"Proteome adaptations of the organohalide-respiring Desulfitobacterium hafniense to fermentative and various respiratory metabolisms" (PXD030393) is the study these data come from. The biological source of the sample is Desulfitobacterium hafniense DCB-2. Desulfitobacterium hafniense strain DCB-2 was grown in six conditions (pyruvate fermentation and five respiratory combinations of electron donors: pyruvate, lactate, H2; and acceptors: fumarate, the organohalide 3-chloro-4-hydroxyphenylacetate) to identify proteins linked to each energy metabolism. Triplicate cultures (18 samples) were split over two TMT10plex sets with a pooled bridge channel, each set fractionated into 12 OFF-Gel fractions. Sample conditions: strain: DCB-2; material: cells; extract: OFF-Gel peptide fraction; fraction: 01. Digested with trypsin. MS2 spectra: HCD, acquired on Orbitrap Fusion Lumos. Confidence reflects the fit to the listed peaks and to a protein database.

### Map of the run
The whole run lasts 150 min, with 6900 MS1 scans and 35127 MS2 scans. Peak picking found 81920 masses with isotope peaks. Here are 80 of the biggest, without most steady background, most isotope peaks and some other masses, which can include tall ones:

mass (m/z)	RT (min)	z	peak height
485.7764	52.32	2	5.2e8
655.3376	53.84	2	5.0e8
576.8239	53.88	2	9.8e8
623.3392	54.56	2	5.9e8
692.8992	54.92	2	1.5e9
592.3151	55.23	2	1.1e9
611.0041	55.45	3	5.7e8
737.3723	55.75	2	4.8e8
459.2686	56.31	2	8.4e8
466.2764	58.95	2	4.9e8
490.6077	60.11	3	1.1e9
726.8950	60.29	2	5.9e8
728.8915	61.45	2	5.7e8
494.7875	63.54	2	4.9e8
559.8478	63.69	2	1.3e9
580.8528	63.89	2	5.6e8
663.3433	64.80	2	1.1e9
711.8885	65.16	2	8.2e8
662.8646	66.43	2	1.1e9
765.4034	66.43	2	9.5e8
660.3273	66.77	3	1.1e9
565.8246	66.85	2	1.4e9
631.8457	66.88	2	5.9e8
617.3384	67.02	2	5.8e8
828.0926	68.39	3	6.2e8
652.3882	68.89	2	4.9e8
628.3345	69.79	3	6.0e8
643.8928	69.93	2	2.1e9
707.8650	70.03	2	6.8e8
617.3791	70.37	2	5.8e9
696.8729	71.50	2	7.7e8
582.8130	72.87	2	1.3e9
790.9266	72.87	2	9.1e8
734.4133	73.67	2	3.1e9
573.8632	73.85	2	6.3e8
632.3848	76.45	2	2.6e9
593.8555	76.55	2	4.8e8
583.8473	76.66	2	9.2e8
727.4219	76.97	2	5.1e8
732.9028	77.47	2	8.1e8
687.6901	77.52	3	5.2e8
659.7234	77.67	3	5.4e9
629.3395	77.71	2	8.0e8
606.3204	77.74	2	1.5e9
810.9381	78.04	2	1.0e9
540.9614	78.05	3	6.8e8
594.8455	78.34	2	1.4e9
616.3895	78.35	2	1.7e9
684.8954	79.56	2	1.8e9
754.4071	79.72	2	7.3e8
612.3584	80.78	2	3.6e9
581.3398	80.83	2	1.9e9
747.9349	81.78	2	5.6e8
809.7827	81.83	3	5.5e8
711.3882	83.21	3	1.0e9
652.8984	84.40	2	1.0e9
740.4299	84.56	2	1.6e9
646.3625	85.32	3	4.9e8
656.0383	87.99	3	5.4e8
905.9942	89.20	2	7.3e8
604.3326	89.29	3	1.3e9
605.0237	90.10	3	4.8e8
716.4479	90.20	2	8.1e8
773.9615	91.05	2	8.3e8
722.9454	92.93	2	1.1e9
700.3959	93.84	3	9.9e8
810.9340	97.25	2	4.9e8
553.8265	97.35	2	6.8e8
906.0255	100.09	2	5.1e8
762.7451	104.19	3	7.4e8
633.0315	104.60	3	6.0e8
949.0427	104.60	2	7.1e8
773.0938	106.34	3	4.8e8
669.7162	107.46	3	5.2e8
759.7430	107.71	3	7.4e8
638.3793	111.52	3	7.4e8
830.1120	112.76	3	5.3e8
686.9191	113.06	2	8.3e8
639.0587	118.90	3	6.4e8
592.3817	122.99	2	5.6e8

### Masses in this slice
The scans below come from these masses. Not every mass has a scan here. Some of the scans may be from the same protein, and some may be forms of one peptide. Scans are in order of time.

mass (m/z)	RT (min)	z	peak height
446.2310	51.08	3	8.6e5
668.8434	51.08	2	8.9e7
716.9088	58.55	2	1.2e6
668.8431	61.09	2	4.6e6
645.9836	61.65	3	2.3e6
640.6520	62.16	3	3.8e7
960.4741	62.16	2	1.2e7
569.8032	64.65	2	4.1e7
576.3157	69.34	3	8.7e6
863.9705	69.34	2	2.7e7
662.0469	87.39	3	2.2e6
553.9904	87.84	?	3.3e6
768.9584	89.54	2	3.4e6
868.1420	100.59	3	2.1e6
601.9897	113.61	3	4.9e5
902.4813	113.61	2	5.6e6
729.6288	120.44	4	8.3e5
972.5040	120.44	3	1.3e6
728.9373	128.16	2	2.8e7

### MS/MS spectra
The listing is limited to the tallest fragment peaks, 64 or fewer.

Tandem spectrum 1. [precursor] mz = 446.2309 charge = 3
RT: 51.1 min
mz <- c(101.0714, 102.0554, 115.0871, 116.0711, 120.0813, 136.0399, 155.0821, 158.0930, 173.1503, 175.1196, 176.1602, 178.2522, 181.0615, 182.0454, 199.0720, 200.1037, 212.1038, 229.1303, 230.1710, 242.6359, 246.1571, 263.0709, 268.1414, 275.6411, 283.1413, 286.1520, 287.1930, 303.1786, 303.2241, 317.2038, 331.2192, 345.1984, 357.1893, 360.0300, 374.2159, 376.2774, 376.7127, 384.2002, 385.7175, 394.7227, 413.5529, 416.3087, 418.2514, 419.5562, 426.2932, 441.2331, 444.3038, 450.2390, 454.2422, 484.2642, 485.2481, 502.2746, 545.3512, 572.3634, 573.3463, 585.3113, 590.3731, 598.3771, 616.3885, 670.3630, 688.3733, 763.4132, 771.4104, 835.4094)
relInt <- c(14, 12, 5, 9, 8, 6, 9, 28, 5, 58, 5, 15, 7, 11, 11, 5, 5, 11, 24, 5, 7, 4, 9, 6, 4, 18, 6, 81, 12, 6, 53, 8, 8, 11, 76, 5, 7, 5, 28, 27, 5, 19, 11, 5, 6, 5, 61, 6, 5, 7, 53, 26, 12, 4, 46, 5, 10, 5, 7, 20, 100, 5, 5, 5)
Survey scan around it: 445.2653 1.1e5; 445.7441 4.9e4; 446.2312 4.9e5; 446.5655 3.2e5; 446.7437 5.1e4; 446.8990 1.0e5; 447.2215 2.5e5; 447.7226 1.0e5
Matched peaks: imm(Q) = 101.0714, imm(E) = 102.0554, y1-17 = 158.0930, y1 = 175.1196, int(QA) = 200.1037, y2-17 = 229.1303, intact tag = 230.1710, y2 = 246.1571, int(DM(ox)) = 263.0709, y3-17 = 286.1520, y3 = 303.1786, a1 = 303.2241, b1 = 331.2192, y4-17 = 357.1893, y4 = 374.2159, a2 = 416.3087, b2-18 = 426.2932, b2 = 444.3038, y5-17 = 485.2481, y5 = 502.2746, a3 = 545.3512, b3 = 573.3463, y6-64 = 585.3113, b4-18 = 670.3630, b4 = 688.3733, b5-64 = 771.4104, b5 = 835.4094
Top hit: (tmt)-TLEDM(ox)QAGAR (99%)
Protein: Cysteine--tRNA ligase (cysS, B8G1U2)

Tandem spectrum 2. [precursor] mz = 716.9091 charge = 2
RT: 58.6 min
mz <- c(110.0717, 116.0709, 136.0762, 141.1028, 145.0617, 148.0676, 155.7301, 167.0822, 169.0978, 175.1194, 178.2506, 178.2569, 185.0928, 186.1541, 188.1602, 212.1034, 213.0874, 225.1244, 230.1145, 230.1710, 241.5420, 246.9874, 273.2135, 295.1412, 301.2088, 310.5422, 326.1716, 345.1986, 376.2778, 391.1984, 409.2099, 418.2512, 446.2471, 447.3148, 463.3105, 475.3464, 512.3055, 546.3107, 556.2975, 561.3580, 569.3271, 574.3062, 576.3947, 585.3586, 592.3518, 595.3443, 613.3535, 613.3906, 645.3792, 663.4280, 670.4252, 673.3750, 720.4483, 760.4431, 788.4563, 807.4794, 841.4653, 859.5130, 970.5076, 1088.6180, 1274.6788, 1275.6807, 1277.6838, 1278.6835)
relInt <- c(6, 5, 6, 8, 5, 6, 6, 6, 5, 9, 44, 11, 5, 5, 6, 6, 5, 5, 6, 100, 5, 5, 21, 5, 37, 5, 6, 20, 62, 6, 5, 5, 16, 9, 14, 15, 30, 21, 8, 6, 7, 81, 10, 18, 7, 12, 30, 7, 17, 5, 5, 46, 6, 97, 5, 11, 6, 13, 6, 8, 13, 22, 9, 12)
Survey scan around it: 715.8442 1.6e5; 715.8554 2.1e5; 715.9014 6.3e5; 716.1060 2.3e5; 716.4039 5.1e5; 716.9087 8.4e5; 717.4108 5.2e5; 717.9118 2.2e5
Matched peaks: int(PA-28) = 141.1028, int(PA) = 169.0978, int(TQ-18) = 212.1034, int(TQ) = 230.1145, intact tag = 230.1710, b1 = 345.1986, y1 = 376.2778, a2 = 418.2512, b2 = 446.2471, y2 = 463.3105, a3 = 546.3107, b3-18 = 556.2975, b3 = 574.3062, y3 = 592.3518, y4-18 = 645.3792, b4 = 673.3750, y5 = 760.4431, b6 = 841.4653, y6 = 859.5130, b7 = 970.5076, y8 = 1088.6180
Top hit: (tmt)-DTQVPAESK(tmt) (99%)
Protein: Putative cell wall binding repeat 2-containing protein (Dhaf_1321, B8G259)

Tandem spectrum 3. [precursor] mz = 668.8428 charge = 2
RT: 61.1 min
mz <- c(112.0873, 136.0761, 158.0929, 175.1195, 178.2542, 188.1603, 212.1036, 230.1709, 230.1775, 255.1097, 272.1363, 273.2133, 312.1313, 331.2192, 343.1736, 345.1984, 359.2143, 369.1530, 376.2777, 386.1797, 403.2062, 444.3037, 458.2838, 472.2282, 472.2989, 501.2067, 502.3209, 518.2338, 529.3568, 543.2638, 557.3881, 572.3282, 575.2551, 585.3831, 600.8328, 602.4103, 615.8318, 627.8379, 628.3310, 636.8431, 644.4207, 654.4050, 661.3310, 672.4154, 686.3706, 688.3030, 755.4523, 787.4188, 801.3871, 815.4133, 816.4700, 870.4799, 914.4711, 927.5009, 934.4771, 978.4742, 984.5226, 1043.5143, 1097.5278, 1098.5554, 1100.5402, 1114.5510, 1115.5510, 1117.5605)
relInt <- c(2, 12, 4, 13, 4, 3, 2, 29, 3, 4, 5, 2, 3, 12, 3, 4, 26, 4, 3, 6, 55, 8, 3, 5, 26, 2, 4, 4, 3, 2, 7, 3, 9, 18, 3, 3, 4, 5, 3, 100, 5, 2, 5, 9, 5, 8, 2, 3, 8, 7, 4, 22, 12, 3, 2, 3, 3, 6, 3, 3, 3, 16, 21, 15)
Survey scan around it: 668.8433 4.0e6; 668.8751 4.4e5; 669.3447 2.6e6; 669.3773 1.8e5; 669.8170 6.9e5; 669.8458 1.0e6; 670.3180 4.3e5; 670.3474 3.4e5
Matched peaks: imm(R-17) = 112.0873, y1-17 = 158.0929, y1 = 175.1195, intact tag = 230.1709, y2-17 = 272.1363, a1 = 331.2192, b1 = 359.2143, y4-17 = 386.1797, y4 = 403.2062, a2 = 444.3037, b2 = 472.2989, y5-17 = 501.2067, y5 = 518.2338, a3 = 557.3881, b3 = 585.3831, prec-64^2 = 636.8431, a4 = 644.4207, b4-18 = 654.4050, b4 = 672.4154, y7-64 = 688.3030, b5-64 = 755.4523, y8-64 = 801.3871, b6-64 = 870.4799, y9-64 = 914.4711, b7-64 = 927.5009, b6 = 934.4771, y9 = 978.4742, b8-64 = 984.5226
Top hit: (tmt)-ELISM(ox)N(deam)GGNR (99%)
Protein: Mycofactocin maturase MftC (Dhaf_3352, B8G2M0)

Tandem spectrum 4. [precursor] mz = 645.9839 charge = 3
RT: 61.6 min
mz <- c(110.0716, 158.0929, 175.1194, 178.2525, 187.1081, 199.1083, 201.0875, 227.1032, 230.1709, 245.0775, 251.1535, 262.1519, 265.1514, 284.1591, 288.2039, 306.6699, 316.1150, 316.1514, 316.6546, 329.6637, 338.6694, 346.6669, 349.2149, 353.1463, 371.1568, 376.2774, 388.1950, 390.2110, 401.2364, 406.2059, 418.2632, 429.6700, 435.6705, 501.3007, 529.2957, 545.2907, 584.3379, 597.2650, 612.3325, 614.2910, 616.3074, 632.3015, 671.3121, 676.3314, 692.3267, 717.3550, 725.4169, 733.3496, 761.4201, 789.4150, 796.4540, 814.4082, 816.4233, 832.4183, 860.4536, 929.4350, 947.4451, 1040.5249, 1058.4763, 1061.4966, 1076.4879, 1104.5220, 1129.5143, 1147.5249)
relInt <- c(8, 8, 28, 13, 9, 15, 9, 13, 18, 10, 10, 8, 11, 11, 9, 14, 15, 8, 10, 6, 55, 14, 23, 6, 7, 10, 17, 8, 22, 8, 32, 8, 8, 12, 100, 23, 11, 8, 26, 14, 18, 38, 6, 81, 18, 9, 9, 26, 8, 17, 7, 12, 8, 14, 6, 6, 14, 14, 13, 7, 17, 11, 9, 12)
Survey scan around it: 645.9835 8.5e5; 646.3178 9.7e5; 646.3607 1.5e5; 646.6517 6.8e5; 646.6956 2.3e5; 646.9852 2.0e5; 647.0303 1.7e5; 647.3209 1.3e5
Matched peaks: y1-17 = 158.0929, y1 = 175.1194, int(AE) = 201.0875, intact tag = 230.1709, int(ED) = 245.0775, y2 = 262.1519, int(AED) = 316.1150, int(DVT) = 316.1514, y5^2 = 316.6546, int(P(ox)EQ-18) = 353.1463, int(P(ox)EQ) = 371.1568, y3 = 390.2110, b2 = 401.2364, a3 = 501.3007, b3 = 529.2957, b4-64 = 612.3325, y5-18 = 614.2910, y5 = 632.3015, b4 = 676.3314, b5-64 = 725.4169, y6 = 733.3496, a5 = 761.4201, b5 = 789.4150, b6-64 = 796.4540, y7-18 = 814.4082, y7 = 832.4183, b6 = 860.4536, y8-18 = 929.4350, y8 = 947.4451, b8-64 = 1040.5249, y9-18 = 1058.4763, y9 = 1076.4879, b8 = 1104.5220, y10-18 = 1129.5143, y10 = 1147.5249
Top hit: (tmt)-GNQM(ox)IAEDVTP(ox)EQSR (70%)
Protein: Mycofactocin maturase MftC (Dhaf_3352, B8G2M0), if the peptide is right

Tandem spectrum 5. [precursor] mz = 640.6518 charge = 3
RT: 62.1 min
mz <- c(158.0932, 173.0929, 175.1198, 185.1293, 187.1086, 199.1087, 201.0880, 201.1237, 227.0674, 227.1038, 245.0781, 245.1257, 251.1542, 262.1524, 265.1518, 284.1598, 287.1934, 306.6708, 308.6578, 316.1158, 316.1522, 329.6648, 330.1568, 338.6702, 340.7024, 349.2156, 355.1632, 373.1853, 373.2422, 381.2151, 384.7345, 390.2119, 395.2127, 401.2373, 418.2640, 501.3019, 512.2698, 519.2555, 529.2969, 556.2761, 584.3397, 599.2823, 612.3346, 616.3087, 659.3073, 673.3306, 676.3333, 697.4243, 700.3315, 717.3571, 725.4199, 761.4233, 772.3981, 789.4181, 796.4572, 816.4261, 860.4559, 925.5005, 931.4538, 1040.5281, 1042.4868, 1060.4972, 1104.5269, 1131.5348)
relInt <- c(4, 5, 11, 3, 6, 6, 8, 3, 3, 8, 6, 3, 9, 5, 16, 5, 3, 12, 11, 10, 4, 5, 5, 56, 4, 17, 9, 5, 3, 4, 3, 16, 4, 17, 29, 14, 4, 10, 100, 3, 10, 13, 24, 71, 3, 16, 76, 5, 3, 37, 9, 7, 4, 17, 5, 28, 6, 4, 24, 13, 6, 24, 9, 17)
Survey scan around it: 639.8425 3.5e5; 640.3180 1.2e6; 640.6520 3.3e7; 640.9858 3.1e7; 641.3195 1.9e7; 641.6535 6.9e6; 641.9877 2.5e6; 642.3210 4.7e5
Matched peaks: y1-17 = 158.0932, int(AE-28) = 173.0929, y1 = 175.1198, int(IA) = 185.1293, int(TP) = 199.1087, int(AE) = 201.0880, int(VT) = 201.1237, int(ED-18) = 227.0674, int(PE) = 227.1038, int(ED) = 245.0781, y2-17 = 245.1257, y2 = 262.1524, b1 = 287.1934, y5^2 = 308.6578, int(AED) = 316.1158, int(DVT) = 316.1522, int(PEQ) = 355.1632, y3-17 = 373.1853, a2 = 373.2422, y3 = 390.2119, b2 = 401.2373, a3 = 501.3019, b3-17 = 512.2698, y4 = 519.2555, b3 = 529.2969, y5-17 = 599.2823, b4-64 = 612.3346, y5 = 616.3087, b4-17 = 659.3073, b4 = 676.3333, y6-17 = 700.3315, y6 = 717.3571, b5-64 = 725.4199, a5 = 761.4233, b5-17 = 772.3981, b5 = 789.4181, b6-64 = 796.4572, y7 = 816.4261, b6 = 860.4559, b7-64 = 925.5005, y8 = 931.4538, b8-64 = 1040.5281, y9-18 = 1042.4868, y9 = 1060.4972, b8 = 1104.5269, y10 = 1131.5348
Top hit: (tmt)-GNQM(ox)IAEDVTPEQSR (99%)
Protein: Mycofactocin maturase MftC (Dhaf_3352, B8G2M0)

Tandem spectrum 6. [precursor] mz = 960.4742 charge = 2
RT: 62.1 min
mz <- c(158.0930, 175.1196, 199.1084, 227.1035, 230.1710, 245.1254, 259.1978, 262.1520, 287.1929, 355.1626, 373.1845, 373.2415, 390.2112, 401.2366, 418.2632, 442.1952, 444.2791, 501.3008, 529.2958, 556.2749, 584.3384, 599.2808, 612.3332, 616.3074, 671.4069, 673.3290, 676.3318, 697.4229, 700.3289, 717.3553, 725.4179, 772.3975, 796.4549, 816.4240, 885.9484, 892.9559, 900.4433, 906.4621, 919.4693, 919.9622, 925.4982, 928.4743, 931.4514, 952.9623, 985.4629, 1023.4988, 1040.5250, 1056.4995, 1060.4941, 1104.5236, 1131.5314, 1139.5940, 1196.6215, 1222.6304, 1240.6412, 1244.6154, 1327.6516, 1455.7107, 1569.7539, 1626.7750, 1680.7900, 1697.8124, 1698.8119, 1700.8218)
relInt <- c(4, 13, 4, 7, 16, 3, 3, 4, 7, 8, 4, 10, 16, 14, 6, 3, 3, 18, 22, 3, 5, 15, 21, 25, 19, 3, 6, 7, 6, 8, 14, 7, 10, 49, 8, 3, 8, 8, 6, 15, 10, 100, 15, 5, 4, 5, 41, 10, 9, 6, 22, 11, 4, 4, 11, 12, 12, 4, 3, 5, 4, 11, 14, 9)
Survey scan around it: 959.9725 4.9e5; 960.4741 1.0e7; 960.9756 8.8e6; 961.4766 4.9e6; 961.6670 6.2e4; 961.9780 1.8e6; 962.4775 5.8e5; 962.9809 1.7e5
The same neutral mass as scan 5, at another charge and at about the same time. The peaks in common include scan 5's y2, y3, y5, y6, y7, y8, y9 and y10.
Matched peaks: y1-17 = 158.0930, y1 = 175.1196, int(TP) = 199.1084, int(PE) = 227.1035, intact tag = 230.1710, y2-17 = 245.1254, a1 = 259.1978, y2 = 262.1520, b1 = 287.1929, int(PEQ) = 355.1626, y3-17 = 373.1845, a2 = 373.2415, y3 = 390.2112, b2 = 401.2366, int(PEQS) = 442.1952, a3 = 501.3008, b3 = 529.2958, y5-17 = 599.2808, b4-64 = 612.3332, y5 = 616.3074, b4 = 676.3318, y6-17 = 700.3289, y6 = 717.3553, b5-64 = 725.4179, b6-64 = 796.4549, y7 = 816.4240, b7-64 = 925.4982, prec-64^2 = 928.4743, y8 = 931.4514, b8-64 = 1040.5250, y9 = 1060.4941, b8 = 1104.5236, y10 = 1131.5314, b9-64 = 1139.5940, b10-64 = 1240.6412, y11 = 1244.6154, y12-64 = 1327.6516, y13-64 = 1455.7107, y14-64 = 1569.7539
Top hit: (tmt)-GNQM(ox)IAEDVTPEQSR (99%)
Protein: Mycofactocin maturase MftC (Dhaf_3352, B8G2M0)

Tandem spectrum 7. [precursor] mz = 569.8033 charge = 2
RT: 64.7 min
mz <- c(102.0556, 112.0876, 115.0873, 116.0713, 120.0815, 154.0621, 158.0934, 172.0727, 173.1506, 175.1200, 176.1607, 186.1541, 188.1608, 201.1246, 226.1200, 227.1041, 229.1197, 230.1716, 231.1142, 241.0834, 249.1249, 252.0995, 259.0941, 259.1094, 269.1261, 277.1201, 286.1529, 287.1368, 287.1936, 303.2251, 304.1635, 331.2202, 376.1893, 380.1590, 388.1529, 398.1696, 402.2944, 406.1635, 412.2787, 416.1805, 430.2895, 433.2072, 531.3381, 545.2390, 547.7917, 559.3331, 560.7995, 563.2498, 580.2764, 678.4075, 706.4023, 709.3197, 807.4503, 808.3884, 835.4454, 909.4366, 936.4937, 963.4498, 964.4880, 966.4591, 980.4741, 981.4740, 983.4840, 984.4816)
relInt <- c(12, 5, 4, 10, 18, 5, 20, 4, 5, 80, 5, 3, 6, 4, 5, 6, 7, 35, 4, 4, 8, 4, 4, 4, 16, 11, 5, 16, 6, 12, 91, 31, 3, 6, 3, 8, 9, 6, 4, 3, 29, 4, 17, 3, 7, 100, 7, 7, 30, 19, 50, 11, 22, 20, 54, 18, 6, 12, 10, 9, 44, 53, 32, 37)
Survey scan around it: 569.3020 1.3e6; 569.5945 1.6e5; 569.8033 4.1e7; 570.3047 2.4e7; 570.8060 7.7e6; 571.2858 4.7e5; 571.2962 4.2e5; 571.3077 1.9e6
Matched peaks: imm(E) = 102.0556, imm(R-17) = 112.0876, imm(F) = 120.0815, y1-17 = 158.0934, y1 = 175.1200, int(ID-28) = 201.1246, int(ID) = 229.1197, intact tag = 230.1716, int(EE-18) = 241.0834, int(FE-28) = 249.1249, int(EE) = 259.0941, int(FE-18) = 259.1094, int(FE) = 277.1201, y2-18 = 286.1529, y2-17 = 287.1368, a1 = 303.2251, y2 = 304.1635, b1 = 331.2202, int(IDF) = 376.1893, int(FEE-18) = 388.1529, int(FEE) = 406.1635, y3-17 = 416.1805, y3 = 433.2072, a3 = 531.3381, b3 = 559.3331, prec-18^2 = 560.7995, y4-17 = 563.2498, y4 = 580.2764, a4 = 678.4075, b4 = 706.4023, a5 = 807.4503, y6 = 808.3884, b5 = 835.4454, a6 = 936.4937, b6 = 964.4880
Top hit: (tmt)-TIDFEER (99%)
Protein: Mycofactocin maturase MftC (Dhaf_3352, B8G2M0)

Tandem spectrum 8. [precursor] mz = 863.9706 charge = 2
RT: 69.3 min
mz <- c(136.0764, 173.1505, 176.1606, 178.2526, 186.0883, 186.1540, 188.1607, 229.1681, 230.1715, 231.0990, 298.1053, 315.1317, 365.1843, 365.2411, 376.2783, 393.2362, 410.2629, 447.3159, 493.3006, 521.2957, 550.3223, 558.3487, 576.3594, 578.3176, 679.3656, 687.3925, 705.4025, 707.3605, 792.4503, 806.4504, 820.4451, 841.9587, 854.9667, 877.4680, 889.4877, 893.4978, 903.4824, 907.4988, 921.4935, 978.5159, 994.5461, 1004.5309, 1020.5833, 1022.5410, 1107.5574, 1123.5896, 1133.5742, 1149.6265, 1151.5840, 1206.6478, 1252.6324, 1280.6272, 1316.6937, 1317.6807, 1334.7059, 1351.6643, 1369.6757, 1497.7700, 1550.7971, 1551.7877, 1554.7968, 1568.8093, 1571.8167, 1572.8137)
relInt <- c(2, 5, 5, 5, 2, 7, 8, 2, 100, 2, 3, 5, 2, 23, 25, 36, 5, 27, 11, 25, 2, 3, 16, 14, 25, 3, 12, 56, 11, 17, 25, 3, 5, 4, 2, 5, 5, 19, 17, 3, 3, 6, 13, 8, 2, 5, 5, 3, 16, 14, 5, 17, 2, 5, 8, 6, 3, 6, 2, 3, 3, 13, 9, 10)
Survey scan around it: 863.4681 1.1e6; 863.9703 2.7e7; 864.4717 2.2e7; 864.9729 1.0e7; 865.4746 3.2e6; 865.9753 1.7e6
Matched peaks: imm(Y) = 136.0764, int(QG) = 186.0883, intact tag = 230.1715, int(TE) = 231.0990, int(QGE) = 315.1317, a1 = 365.2411, y1 = 376.2783, b1 = 393.2362, y2 = 447.3159, a2 = 493.3006, b2 = 521.2957, a3 = 550.3223, y3-18 = 558.3487, y3 = 576.3594, b3 = 578.3176, a4 = 679.3656, y4-18 = 687.3925, y4 = 705.4025, b4 = 707.3605, a5 = 792.4503, y5 = 806.4504, b5 = 820.4451, prec-18^2 = 854.9667, y6-18 = 889.4877, a6 = 893.4978, b6-18 = 903.4824, y6 = 907.4988, b6 = 921.4935, a7 = 994.5461, b7-18 = 1004.5309, y7 = 1020.5833, b7 = 1022.5410, a8 = 1123.5896, b8-18 = 1133.5742, y8 = 1149.6265, b8 = 1151.5840, y9 = 1206.6478, a9 = 1252.6324, b9 = 1280.6272, y10-18 = 1316.6937, y10-17 = 1317.6807, y10 = 1334.7059, b10 = 1351.6643
Top hit: (tmt)-YQGELTTEEAK(tmt) (99%)
Protein: Mycofactocin maturase MftC (Dhaf_3352, B8G2M0)

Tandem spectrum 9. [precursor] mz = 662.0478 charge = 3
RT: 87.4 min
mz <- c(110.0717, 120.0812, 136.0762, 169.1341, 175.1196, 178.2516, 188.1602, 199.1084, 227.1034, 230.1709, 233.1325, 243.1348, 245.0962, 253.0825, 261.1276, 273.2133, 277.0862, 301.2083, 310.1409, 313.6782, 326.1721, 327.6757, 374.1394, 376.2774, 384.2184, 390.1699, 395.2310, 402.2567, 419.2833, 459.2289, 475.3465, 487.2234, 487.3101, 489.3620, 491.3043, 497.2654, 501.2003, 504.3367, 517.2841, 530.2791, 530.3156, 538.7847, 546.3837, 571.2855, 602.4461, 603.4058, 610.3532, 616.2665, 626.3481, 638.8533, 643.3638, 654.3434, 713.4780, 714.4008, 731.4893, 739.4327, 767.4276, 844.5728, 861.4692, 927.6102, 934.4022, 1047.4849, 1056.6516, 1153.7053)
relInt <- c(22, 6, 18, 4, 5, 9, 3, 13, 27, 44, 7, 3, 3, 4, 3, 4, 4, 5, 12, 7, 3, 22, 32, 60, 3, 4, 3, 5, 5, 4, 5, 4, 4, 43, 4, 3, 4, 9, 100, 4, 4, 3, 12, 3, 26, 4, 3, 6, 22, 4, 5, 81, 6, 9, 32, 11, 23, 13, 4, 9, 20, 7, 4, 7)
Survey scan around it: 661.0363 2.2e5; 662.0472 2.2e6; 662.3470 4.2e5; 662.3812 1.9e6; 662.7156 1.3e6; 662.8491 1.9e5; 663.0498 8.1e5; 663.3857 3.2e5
Matched peaks: imm(H) = 110.0717, int(PE-28) = 199.1084, int(PE) = 227.1034, intact tag = 230.1709, int(M(ox)I-28) = 233.1325, int(IE) = 243.1348, int(M(ox)I) = 261.1276, a1 = 273.2133, int(EM(ox)) = 277.0862, b1 = 301.2083, b4^2 = 327.6757, int(PEM(ox)) = 374.1394, y1 = 376.2774, b5^2 = 384.2184, int(EM(ox)I) = 390.1699, b2 = 402.2567, int(IPEM(ox)) = 487.2234, y2 = 489.3620, b7^2 = 497.2654, b3 = 517.2841, y3 = 602.4461, int(PEM(ox)IE) = 616.2665, a4 = 626.3481, b4 = 654.3434, y4-18 = 713.4780, y4 = 731.4893, a5 = 739.4327, b5 = 767.4276, y5 = 844.5728, y6-64 = 927.6102, y7-64 = 1056.6516, y8-64 = 1153.7053
Top hit: (tmt)-ATDHIPEM(ox)IEIIK(tmt) (99%)
Protein: Cysteine--tRNA ligase (cysS, B8G1U2)

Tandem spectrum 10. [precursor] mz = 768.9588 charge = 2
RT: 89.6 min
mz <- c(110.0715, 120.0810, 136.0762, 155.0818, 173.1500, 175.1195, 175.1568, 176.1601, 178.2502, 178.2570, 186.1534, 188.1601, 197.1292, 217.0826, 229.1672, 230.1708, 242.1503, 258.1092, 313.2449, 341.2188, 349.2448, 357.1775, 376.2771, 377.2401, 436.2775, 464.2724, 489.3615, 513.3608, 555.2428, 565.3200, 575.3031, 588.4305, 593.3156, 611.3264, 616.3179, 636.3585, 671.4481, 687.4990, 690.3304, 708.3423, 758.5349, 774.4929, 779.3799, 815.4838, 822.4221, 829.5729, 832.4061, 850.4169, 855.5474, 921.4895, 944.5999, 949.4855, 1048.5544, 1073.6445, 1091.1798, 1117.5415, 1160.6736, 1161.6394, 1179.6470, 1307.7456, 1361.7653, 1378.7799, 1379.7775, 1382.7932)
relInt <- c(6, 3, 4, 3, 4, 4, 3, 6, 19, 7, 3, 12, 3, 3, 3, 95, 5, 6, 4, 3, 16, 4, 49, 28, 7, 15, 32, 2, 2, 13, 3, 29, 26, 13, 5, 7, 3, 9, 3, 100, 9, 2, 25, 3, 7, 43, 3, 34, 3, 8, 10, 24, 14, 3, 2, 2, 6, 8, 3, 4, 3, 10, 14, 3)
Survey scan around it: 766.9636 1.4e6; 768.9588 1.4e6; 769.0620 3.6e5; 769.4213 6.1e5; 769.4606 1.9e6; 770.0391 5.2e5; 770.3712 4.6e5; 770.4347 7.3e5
Matched peaks: imm(F) = 120.0810, intact tag = 230.1708, a1 = 349.2448, int(NLE) = 357.1775, y1 = 376.2771, b1 = 377.2401, a2 = 464.2724, y2 = 489.3615, a3 = 565.3200, b3-18 = 575.3031, y3 = 588.4305, b3 = 593.3156, b4-17 = 690.3304, a6 = 921.4895, y6 = 944.5999, b6 = 949.4855, b7 = 1048.5544, y8 = 1160.6736, b8 = 1161.6394
Top hit: (tmt)-FDTNLEVLK(tmt) (55%)
Protein: Putative cell wall binding repeat 2-containing protein (Dhaf_1321, B8G259), if the peptide is right

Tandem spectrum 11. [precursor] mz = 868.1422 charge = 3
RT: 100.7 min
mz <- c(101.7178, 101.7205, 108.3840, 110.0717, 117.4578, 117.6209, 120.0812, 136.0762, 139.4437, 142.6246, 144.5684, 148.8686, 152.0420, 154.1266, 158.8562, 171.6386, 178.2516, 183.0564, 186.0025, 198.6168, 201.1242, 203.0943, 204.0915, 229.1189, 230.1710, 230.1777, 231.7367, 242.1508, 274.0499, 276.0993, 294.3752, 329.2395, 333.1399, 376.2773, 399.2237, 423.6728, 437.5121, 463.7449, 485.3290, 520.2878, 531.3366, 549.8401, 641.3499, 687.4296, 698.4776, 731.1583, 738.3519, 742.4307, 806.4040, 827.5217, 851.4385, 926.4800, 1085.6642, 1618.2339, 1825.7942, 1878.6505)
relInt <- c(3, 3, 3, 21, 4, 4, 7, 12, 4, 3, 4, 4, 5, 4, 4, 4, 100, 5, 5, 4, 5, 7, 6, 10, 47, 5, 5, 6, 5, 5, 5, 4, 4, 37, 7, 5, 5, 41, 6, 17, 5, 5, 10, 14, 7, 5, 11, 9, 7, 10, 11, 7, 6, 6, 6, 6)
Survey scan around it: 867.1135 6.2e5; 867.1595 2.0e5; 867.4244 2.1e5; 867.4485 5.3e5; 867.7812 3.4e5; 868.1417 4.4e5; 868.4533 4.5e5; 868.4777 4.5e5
Matched peaks: imm(H) = 110.0717, imm(Y) = 136.0762, intact tag = 230.1710, y1 = 376.2773, b5^2 = 399.2237, b6^2 = 463.7449, b7^2 = 520.2878, b3 = 531.3366, b9^2 = 641.3499, y4 = 687.4296, b6 = 926.4800
Top hit: (tmt)-SLTHEEILEYIATGEPVDK(tmt) (90%)
Protein: dTTP/UTP pyrophosphatase (DSY3181, Q24SM2)

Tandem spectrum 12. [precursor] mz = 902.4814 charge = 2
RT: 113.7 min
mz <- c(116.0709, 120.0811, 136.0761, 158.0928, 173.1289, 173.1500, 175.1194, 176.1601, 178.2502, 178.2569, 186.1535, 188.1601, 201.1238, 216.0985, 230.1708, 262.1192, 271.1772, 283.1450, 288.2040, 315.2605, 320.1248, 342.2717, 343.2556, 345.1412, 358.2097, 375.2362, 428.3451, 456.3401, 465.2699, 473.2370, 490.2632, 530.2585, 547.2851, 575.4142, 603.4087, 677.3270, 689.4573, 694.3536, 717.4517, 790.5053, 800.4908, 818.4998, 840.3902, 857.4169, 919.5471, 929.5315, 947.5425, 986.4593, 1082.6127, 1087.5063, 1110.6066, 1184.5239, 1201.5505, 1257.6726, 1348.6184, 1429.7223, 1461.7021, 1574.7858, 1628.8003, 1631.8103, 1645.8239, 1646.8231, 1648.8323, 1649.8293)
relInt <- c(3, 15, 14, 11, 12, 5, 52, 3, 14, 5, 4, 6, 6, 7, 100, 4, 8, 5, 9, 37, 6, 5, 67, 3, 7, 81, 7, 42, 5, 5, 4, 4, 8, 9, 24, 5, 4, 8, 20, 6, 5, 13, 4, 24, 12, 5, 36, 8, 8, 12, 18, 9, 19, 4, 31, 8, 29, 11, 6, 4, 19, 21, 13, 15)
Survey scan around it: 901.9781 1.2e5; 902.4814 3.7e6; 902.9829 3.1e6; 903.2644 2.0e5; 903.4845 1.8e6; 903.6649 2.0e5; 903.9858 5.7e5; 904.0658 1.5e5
Matched peaks: imm(F) = 120.0811, imm(Y) = 136.0761, y1-17 = 158.0928, int(SL-28) = 173.1289, y1 = 175.1194, int(SL) = 201.1238, int(NT) = 216.0985, intact tag = 230.1708, int(FN) = 262.1192, y2-17 = 271.1772, y2 = 288.2040, a1 = 315.2605, int(FGD) = 320.1248, b1 = 343.2556, int(NTE) = 345.1412, y3-17 = 358.2097, y3 = 375.2362, a2 = 428.3451, b2 = 456.3401, y4-17 = 473.2370, y4 = 490.2632, y5-17 = 530.2585, y5 = 547.2851, a3 = 575.4142, b3 = 603.4087, y6-17 = 677.3270, a4 = 689.4573, y6 = 694.3536, b4 = 717.4517, a5 = 790.5053, b5-18 = 800.4908, b5 = 818.4998, y7-17 = 840.3902, y7 = 857.4169, a6 = 919.5471, b6-18 = 929.5315, b6 = 947.5425, y8 = 986.4593, a7 = 1082.6127, y9 = 1087.5063, b7 = 1110.6066, y10-17 = 1184.5239, y10 = 1201.5505, b8 = 1257.6726, y11 = 1348.6184, b10 = 1429.7223, y12 = 1461.7021
Top hit: (tmt)-LLFNTEYFGDSLR (99%)
Protein: Mycofactocin maturase MftC (Dhaf_3352, B8G2M0)

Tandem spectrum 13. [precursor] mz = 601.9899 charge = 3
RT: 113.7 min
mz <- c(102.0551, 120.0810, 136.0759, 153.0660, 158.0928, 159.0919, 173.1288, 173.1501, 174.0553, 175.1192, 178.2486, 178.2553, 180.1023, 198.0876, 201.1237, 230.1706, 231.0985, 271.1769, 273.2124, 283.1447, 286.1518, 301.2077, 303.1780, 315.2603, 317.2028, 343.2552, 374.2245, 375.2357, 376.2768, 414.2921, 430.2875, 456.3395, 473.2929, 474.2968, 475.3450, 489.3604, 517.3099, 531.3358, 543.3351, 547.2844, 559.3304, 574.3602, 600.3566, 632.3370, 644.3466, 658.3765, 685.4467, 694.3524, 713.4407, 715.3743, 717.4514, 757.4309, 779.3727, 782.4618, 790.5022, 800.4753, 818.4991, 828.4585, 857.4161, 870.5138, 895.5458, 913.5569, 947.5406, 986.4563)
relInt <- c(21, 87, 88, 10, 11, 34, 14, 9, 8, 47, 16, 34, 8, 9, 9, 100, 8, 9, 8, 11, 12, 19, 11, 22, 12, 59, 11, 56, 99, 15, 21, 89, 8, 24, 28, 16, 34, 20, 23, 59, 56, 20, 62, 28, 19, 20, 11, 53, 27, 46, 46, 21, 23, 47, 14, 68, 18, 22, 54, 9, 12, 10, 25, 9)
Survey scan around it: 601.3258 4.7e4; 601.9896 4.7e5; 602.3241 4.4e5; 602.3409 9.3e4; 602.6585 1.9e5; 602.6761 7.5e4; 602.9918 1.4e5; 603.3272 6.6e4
The same neutral mass as scan 12, in a different charge state and at about the same time. Shared peaks include that scan's b5, b6, y1, y3, y5, y6, y7 and y8.
Matched peaks: imm(E) = 102.0551, imm(F) = 120.0810, imm(Y) = 136.0759, y1-17 = 158.0928, int(SL-28) = 173.1288, y1 = 175.1192, int(SL) = 201.1237, intact tag = 230.1706, int(TE) = 231.0985, y2-17 = 271.1769, a1 = 315.2603, b1 = 343.2552, y3 = 375.2357, b2 = 456.3395, y5 = 547.2844, y6 = 694.3524, b4 = 717.4514, a5 = 790.5022, b5 = 818.4991, y7 = 857.4161, b6 = 947.5406, y8 = 986.4563
Top hit: (tmt)-LLFNTEYFGDSLR (99%)
Protein: Mycofactocin maturase MftC (Dhaf_3352, B8G2M0)

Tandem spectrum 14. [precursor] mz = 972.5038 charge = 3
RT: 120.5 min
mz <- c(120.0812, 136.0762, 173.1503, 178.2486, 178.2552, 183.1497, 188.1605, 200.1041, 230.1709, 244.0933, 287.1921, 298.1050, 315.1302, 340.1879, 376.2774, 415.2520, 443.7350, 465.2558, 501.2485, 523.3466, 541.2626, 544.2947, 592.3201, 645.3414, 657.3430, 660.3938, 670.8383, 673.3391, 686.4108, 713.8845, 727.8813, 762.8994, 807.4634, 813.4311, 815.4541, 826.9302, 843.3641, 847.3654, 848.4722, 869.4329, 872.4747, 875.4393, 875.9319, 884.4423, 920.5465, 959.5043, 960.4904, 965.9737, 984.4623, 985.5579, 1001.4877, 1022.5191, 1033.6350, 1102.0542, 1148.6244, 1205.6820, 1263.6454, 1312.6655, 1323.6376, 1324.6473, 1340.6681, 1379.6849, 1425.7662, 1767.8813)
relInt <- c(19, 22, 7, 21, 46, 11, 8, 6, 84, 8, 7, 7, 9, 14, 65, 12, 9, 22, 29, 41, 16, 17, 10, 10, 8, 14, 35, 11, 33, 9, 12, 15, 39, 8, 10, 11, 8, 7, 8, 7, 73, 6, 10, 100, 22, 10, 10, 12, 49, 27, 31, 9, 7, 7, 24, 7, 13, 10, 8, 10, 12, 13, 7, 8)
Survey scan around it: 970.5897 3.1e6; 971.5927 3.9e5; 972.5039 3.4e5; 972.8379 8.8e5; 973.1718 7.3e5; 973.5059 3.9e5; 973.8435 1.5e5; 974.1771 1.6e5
Matched peaks: imm(F) = 120.0812, imm(Y) = 136.0762, int(AQ) = 200.1041, intact tag = 230.1709, int(QD) = 244.0933, b1 = 287.1921, int(AQD) = 315.1302, int(PLE) = 340.1879, y1 = 376.2774, b2 = 415.2520, b6^2 = 443.7350, b7^2 = 501.2485, y2 = 523.3466, b8-17^2 = 541.2626, b3 = 544.2947, a4 = 645.3414, b10^2 = 670.8383, b4 = 673.3391, y3 = 686.4108, b12^2 = 762.8994, y4 = 815.4541, b13^2 = 826.9302, b6-17 = 869.4329, y5 = 872.4747, b14-18^2 = 875.4393, b14-17^2 = 875.9319, b14^2 = 884.4423, b15^2 = 965.9737, b7-17 = 984.4623, y6 = 985.5579, b7 = 1001.4877, b16^2 = 1022.5191, y7 = 1148.6244, y8 = 1263.6454, b10-17 = 1323.6376, b10-17 isotope = 1324.6473, b10 = 1340.6681, b14 = 1767.8813
Top hit: (tmt)-GQEEGRDPLELAQDYIGEYFK(tmt) (99%)
Protein: Cysteine--tRNA ligase (cysS, B8G1U2)

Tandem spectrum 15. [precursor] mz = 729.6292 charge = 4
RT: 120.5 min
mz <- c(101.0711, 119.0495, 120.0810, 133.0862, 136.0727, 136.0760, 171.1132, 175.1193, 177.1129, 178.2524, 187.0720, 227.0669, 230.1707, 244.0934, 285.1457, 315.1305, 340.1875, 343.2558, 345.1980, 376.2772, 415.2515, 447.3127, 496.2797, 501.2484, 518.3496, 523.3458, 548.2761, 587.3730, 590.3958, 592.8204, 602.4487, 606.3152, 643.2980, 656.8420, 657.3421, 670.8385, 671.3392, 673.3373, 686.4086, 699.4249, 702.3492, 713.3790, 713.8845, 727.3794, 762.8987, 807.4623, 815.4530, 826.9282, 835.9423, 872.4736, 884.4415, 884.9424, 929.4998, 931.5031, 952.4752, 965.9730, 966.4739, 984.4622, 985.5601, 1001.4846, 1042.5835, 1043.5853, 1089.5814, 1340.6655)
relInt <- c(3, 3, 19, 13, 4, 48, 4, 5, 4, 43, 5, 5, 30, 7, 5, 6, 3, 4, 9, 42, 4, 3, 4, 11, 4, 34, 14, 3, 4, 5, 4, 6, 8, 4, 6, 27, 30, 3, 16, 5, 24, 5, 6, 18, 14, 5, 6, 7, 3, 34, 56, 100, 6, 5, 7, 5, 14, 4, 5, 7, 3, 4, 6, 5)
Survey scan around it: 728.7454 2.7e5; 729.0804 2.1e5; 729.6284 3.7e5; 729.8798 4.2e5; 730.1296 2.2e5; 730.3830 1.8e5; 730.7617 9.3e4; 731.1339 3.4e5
The same neutral mass as scan 14, at another charge and at about the same time. Shared peaks include that scan's b14^2, b15^2, y1, y2, y3, y4, y5 and y6.
Matched peaks: imm(Q) = 101.0711, imm(F) = 120.0810, imm(Y) = 136.0760, int(IG) = 171.1132, int(EG) = 187.0720, intact tag = 230.1707, int(QD) = 244.0934, int(AQD) = 315.1305, int(PLE) = 340.1875, y1 = 376.2772, b2 = 415.2515, b7^2 = 501.2484, y2 = 523.3458, b9^2 = 606.3152, b10^2 = 670.8385, b10^2 isotope = 671.3392, b4 = 673.3373, y3 = 686.4086, b11^2 = 727.3794, b12^2 = 762.8987, y4 = 815.4530, b13^2 = 826.9282, y5 = 872.4736, b14^2 = 884.4415, b14^2 isotope = 884.9424, b15^2 = 965.9730, b7-17 = 984.4622, y6 = 985.5601, b7 = 1001.4846, b10 = 1340.6655
Top hit: (tmt)-GQEEGRDPLELAQDYIGEYFK(tmt) (99%)
Protein: Cysteine--tRNA ligase (cysS, B8G1U2)

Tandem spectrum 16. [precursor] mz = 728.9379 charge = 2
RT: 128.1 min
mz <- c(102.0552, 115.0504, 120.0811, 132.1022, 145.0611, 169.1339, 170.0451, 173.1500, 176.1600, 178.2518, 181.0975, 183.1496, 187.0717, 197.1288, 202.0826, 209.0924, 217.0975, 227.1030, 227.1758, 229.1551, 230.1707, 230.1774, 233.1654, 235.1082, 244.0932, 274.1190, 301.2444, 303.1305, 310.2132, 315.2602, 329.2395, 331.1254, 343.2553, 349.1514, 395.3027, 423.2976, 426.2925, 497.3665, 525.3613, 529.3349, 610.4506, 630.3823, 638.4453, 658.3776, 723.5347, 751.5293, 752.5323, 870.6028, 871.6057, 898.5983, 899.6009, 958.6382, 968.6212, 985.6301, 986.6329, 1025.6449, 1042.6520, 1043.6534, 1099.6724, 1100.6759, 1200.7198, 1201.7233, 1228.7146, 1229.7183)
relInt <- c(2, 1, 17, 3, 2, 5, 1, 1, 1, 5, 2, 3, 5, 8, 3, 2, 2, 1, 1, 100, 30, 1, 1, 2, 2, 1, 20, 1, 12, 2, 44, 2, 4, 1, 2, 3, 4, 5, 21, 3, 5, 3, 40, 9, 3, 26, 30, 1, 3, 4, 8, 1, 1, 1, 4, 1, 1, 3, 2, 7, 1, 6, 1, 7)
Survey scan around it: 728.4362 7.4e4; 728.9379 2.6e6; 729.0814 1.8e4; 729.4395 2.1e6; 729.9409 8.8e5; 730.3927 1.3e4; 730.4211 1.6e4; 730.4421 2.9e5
Matched peaks: imm(E) = 102.0552, int(GG) = 115.0504, imm(F) = 120.0811, y1 = 132.1022, int(SG) = 145.0611, int(PV-28) = 169.1339, int(GE) = 187.0717, int(PV) = 197.1288, int(SGG) = 202.0826, int(EP-18) = 209.0924, int(FS-18) = 217.0975, int(EP) = 227.1030, int(LL) = 227.1758, y2 = 229.1551, intact tag = 230.1707, int(FS) = 235.1082, int(GGE) = 244.0932, a1 = 301.2444, int(PVL) = 310.2132, b1 = 329.2395, int(SGGE) = 331.1254, int(FSGG) = 349.1514, int(PVLL) = 423.2976, b2 = 426.2925, a3 = 497.3665, b3 = 525.3613, a4 = 610.4506, b4 = 638.4453, a5 = 723.5347, b5 = 751.5293, a6 = 870.6028, b6 = 898.5983, b7 = 985.6301, b8 = 1042.6520, b9 = 1099.6724, a10 = 1200.7198, b10 = 1228.7146
Top hit: (tmt)-VPVLLFSGGEPL (99%)
Protein: Mycofactocin maturase MftC (Dhaf_3352, B8G2M0)

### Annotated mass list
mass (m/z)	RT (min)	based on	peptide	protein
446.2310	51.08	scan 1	(tmt)-TLEDM(ox)QAGAR	cysS
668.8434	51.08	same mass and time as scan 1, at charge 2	(tmt)-TLEDM(ox)QAGAR	cysS
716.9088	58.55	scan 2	(tmt)-DTQVPAESK(tmt)	Putative cell wall binding repeat 2-containing protein (B8G259)
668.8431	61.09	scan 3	(tmt)-ELISM(ox)N(deam)GGNR	Mycofactocin maturase MftC (B8G2M0)
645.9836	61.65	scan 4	(tmt)-GNQM(ox)IAEDVTP(ox)EQSR (uncertain)	Mycofactocin maturase MftC (B8G2M0), if the peptide is right
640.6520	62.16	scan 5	(tmt)-GNQM(ox)IAEDVTPEQSR	Mycofactocin maturase MftC (B8G2M0)
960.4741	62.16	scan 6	(tmt)-GNQM(ox)IAEDVTPEQSR	Mycofactocin maturase MftC (B8G2M0)
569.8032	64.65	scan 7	(tmt)-TIDFEER	Mycofactocin maturase MftC (B8G2M0)
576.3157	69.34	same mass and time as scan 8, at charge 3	(tmt)-YQGELTTEEAK(tmt)	Mycofactocin maturase MftC (B8G2M0)
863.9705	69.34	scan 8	(tmt)-YQGELTTEEAK(tmt)	Mycofactocin maturase MftC (B8G2M0)
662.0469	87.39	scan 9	(tmt)-ATDHIPEM(ox)IEIIK(tmt)	cysS
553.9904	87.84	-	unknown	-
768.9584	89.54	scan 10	(tmt)-FDTNLEVLK(tmt) (uncertain)	Putative cell wall binding repeat 2-containing protein (B8G259), if the peptide is right
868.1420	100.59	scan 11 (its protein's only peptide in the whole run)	(tmt)-SLTHEEILEYIATGEPVDK(tmt)	DSY3181 (rests on one peptide)
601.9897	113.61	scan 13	(tmt)-LLFNTEYFGDSLR	Mycofactocin maturase MftC (B8G2M0)
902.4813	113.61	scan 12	(tmt)-LLFNTEYFGDSLR	Mycofactocin maturase MftC (B8G2M0)
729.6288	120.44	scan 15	(tmt)-GQEEGRDPLELAQDYIGEYFK(tmt)	cysS
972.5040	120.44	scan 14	(tmt)-GQEEGRDPLELAQDYIGEYFK(tmt)	cysS
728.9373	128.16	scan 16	(tmt)-VPVLLFSGGEPL	Mycofactocin maturase MftC (B8G2M0)

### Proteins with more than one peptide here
- Scans 1, 9, 14 and 15: 3 peptides of Cysteine--tRNA ligase (cysS, B8G1U2). These scans cover residues 79-99, 115-127 and 159-168 of its 477 residues.
- Scans 3, 5, 6, 7, 8, 12, 13 and 16: 6 peptides of Mycofactocin maturase MftC (Dhaf_3352, B8G2M0). These scans cover residues 7-19, 63-73, 84-95, 217-231, 241-247 and 282-291 of its 391 residues. Scan 4 may belong here too.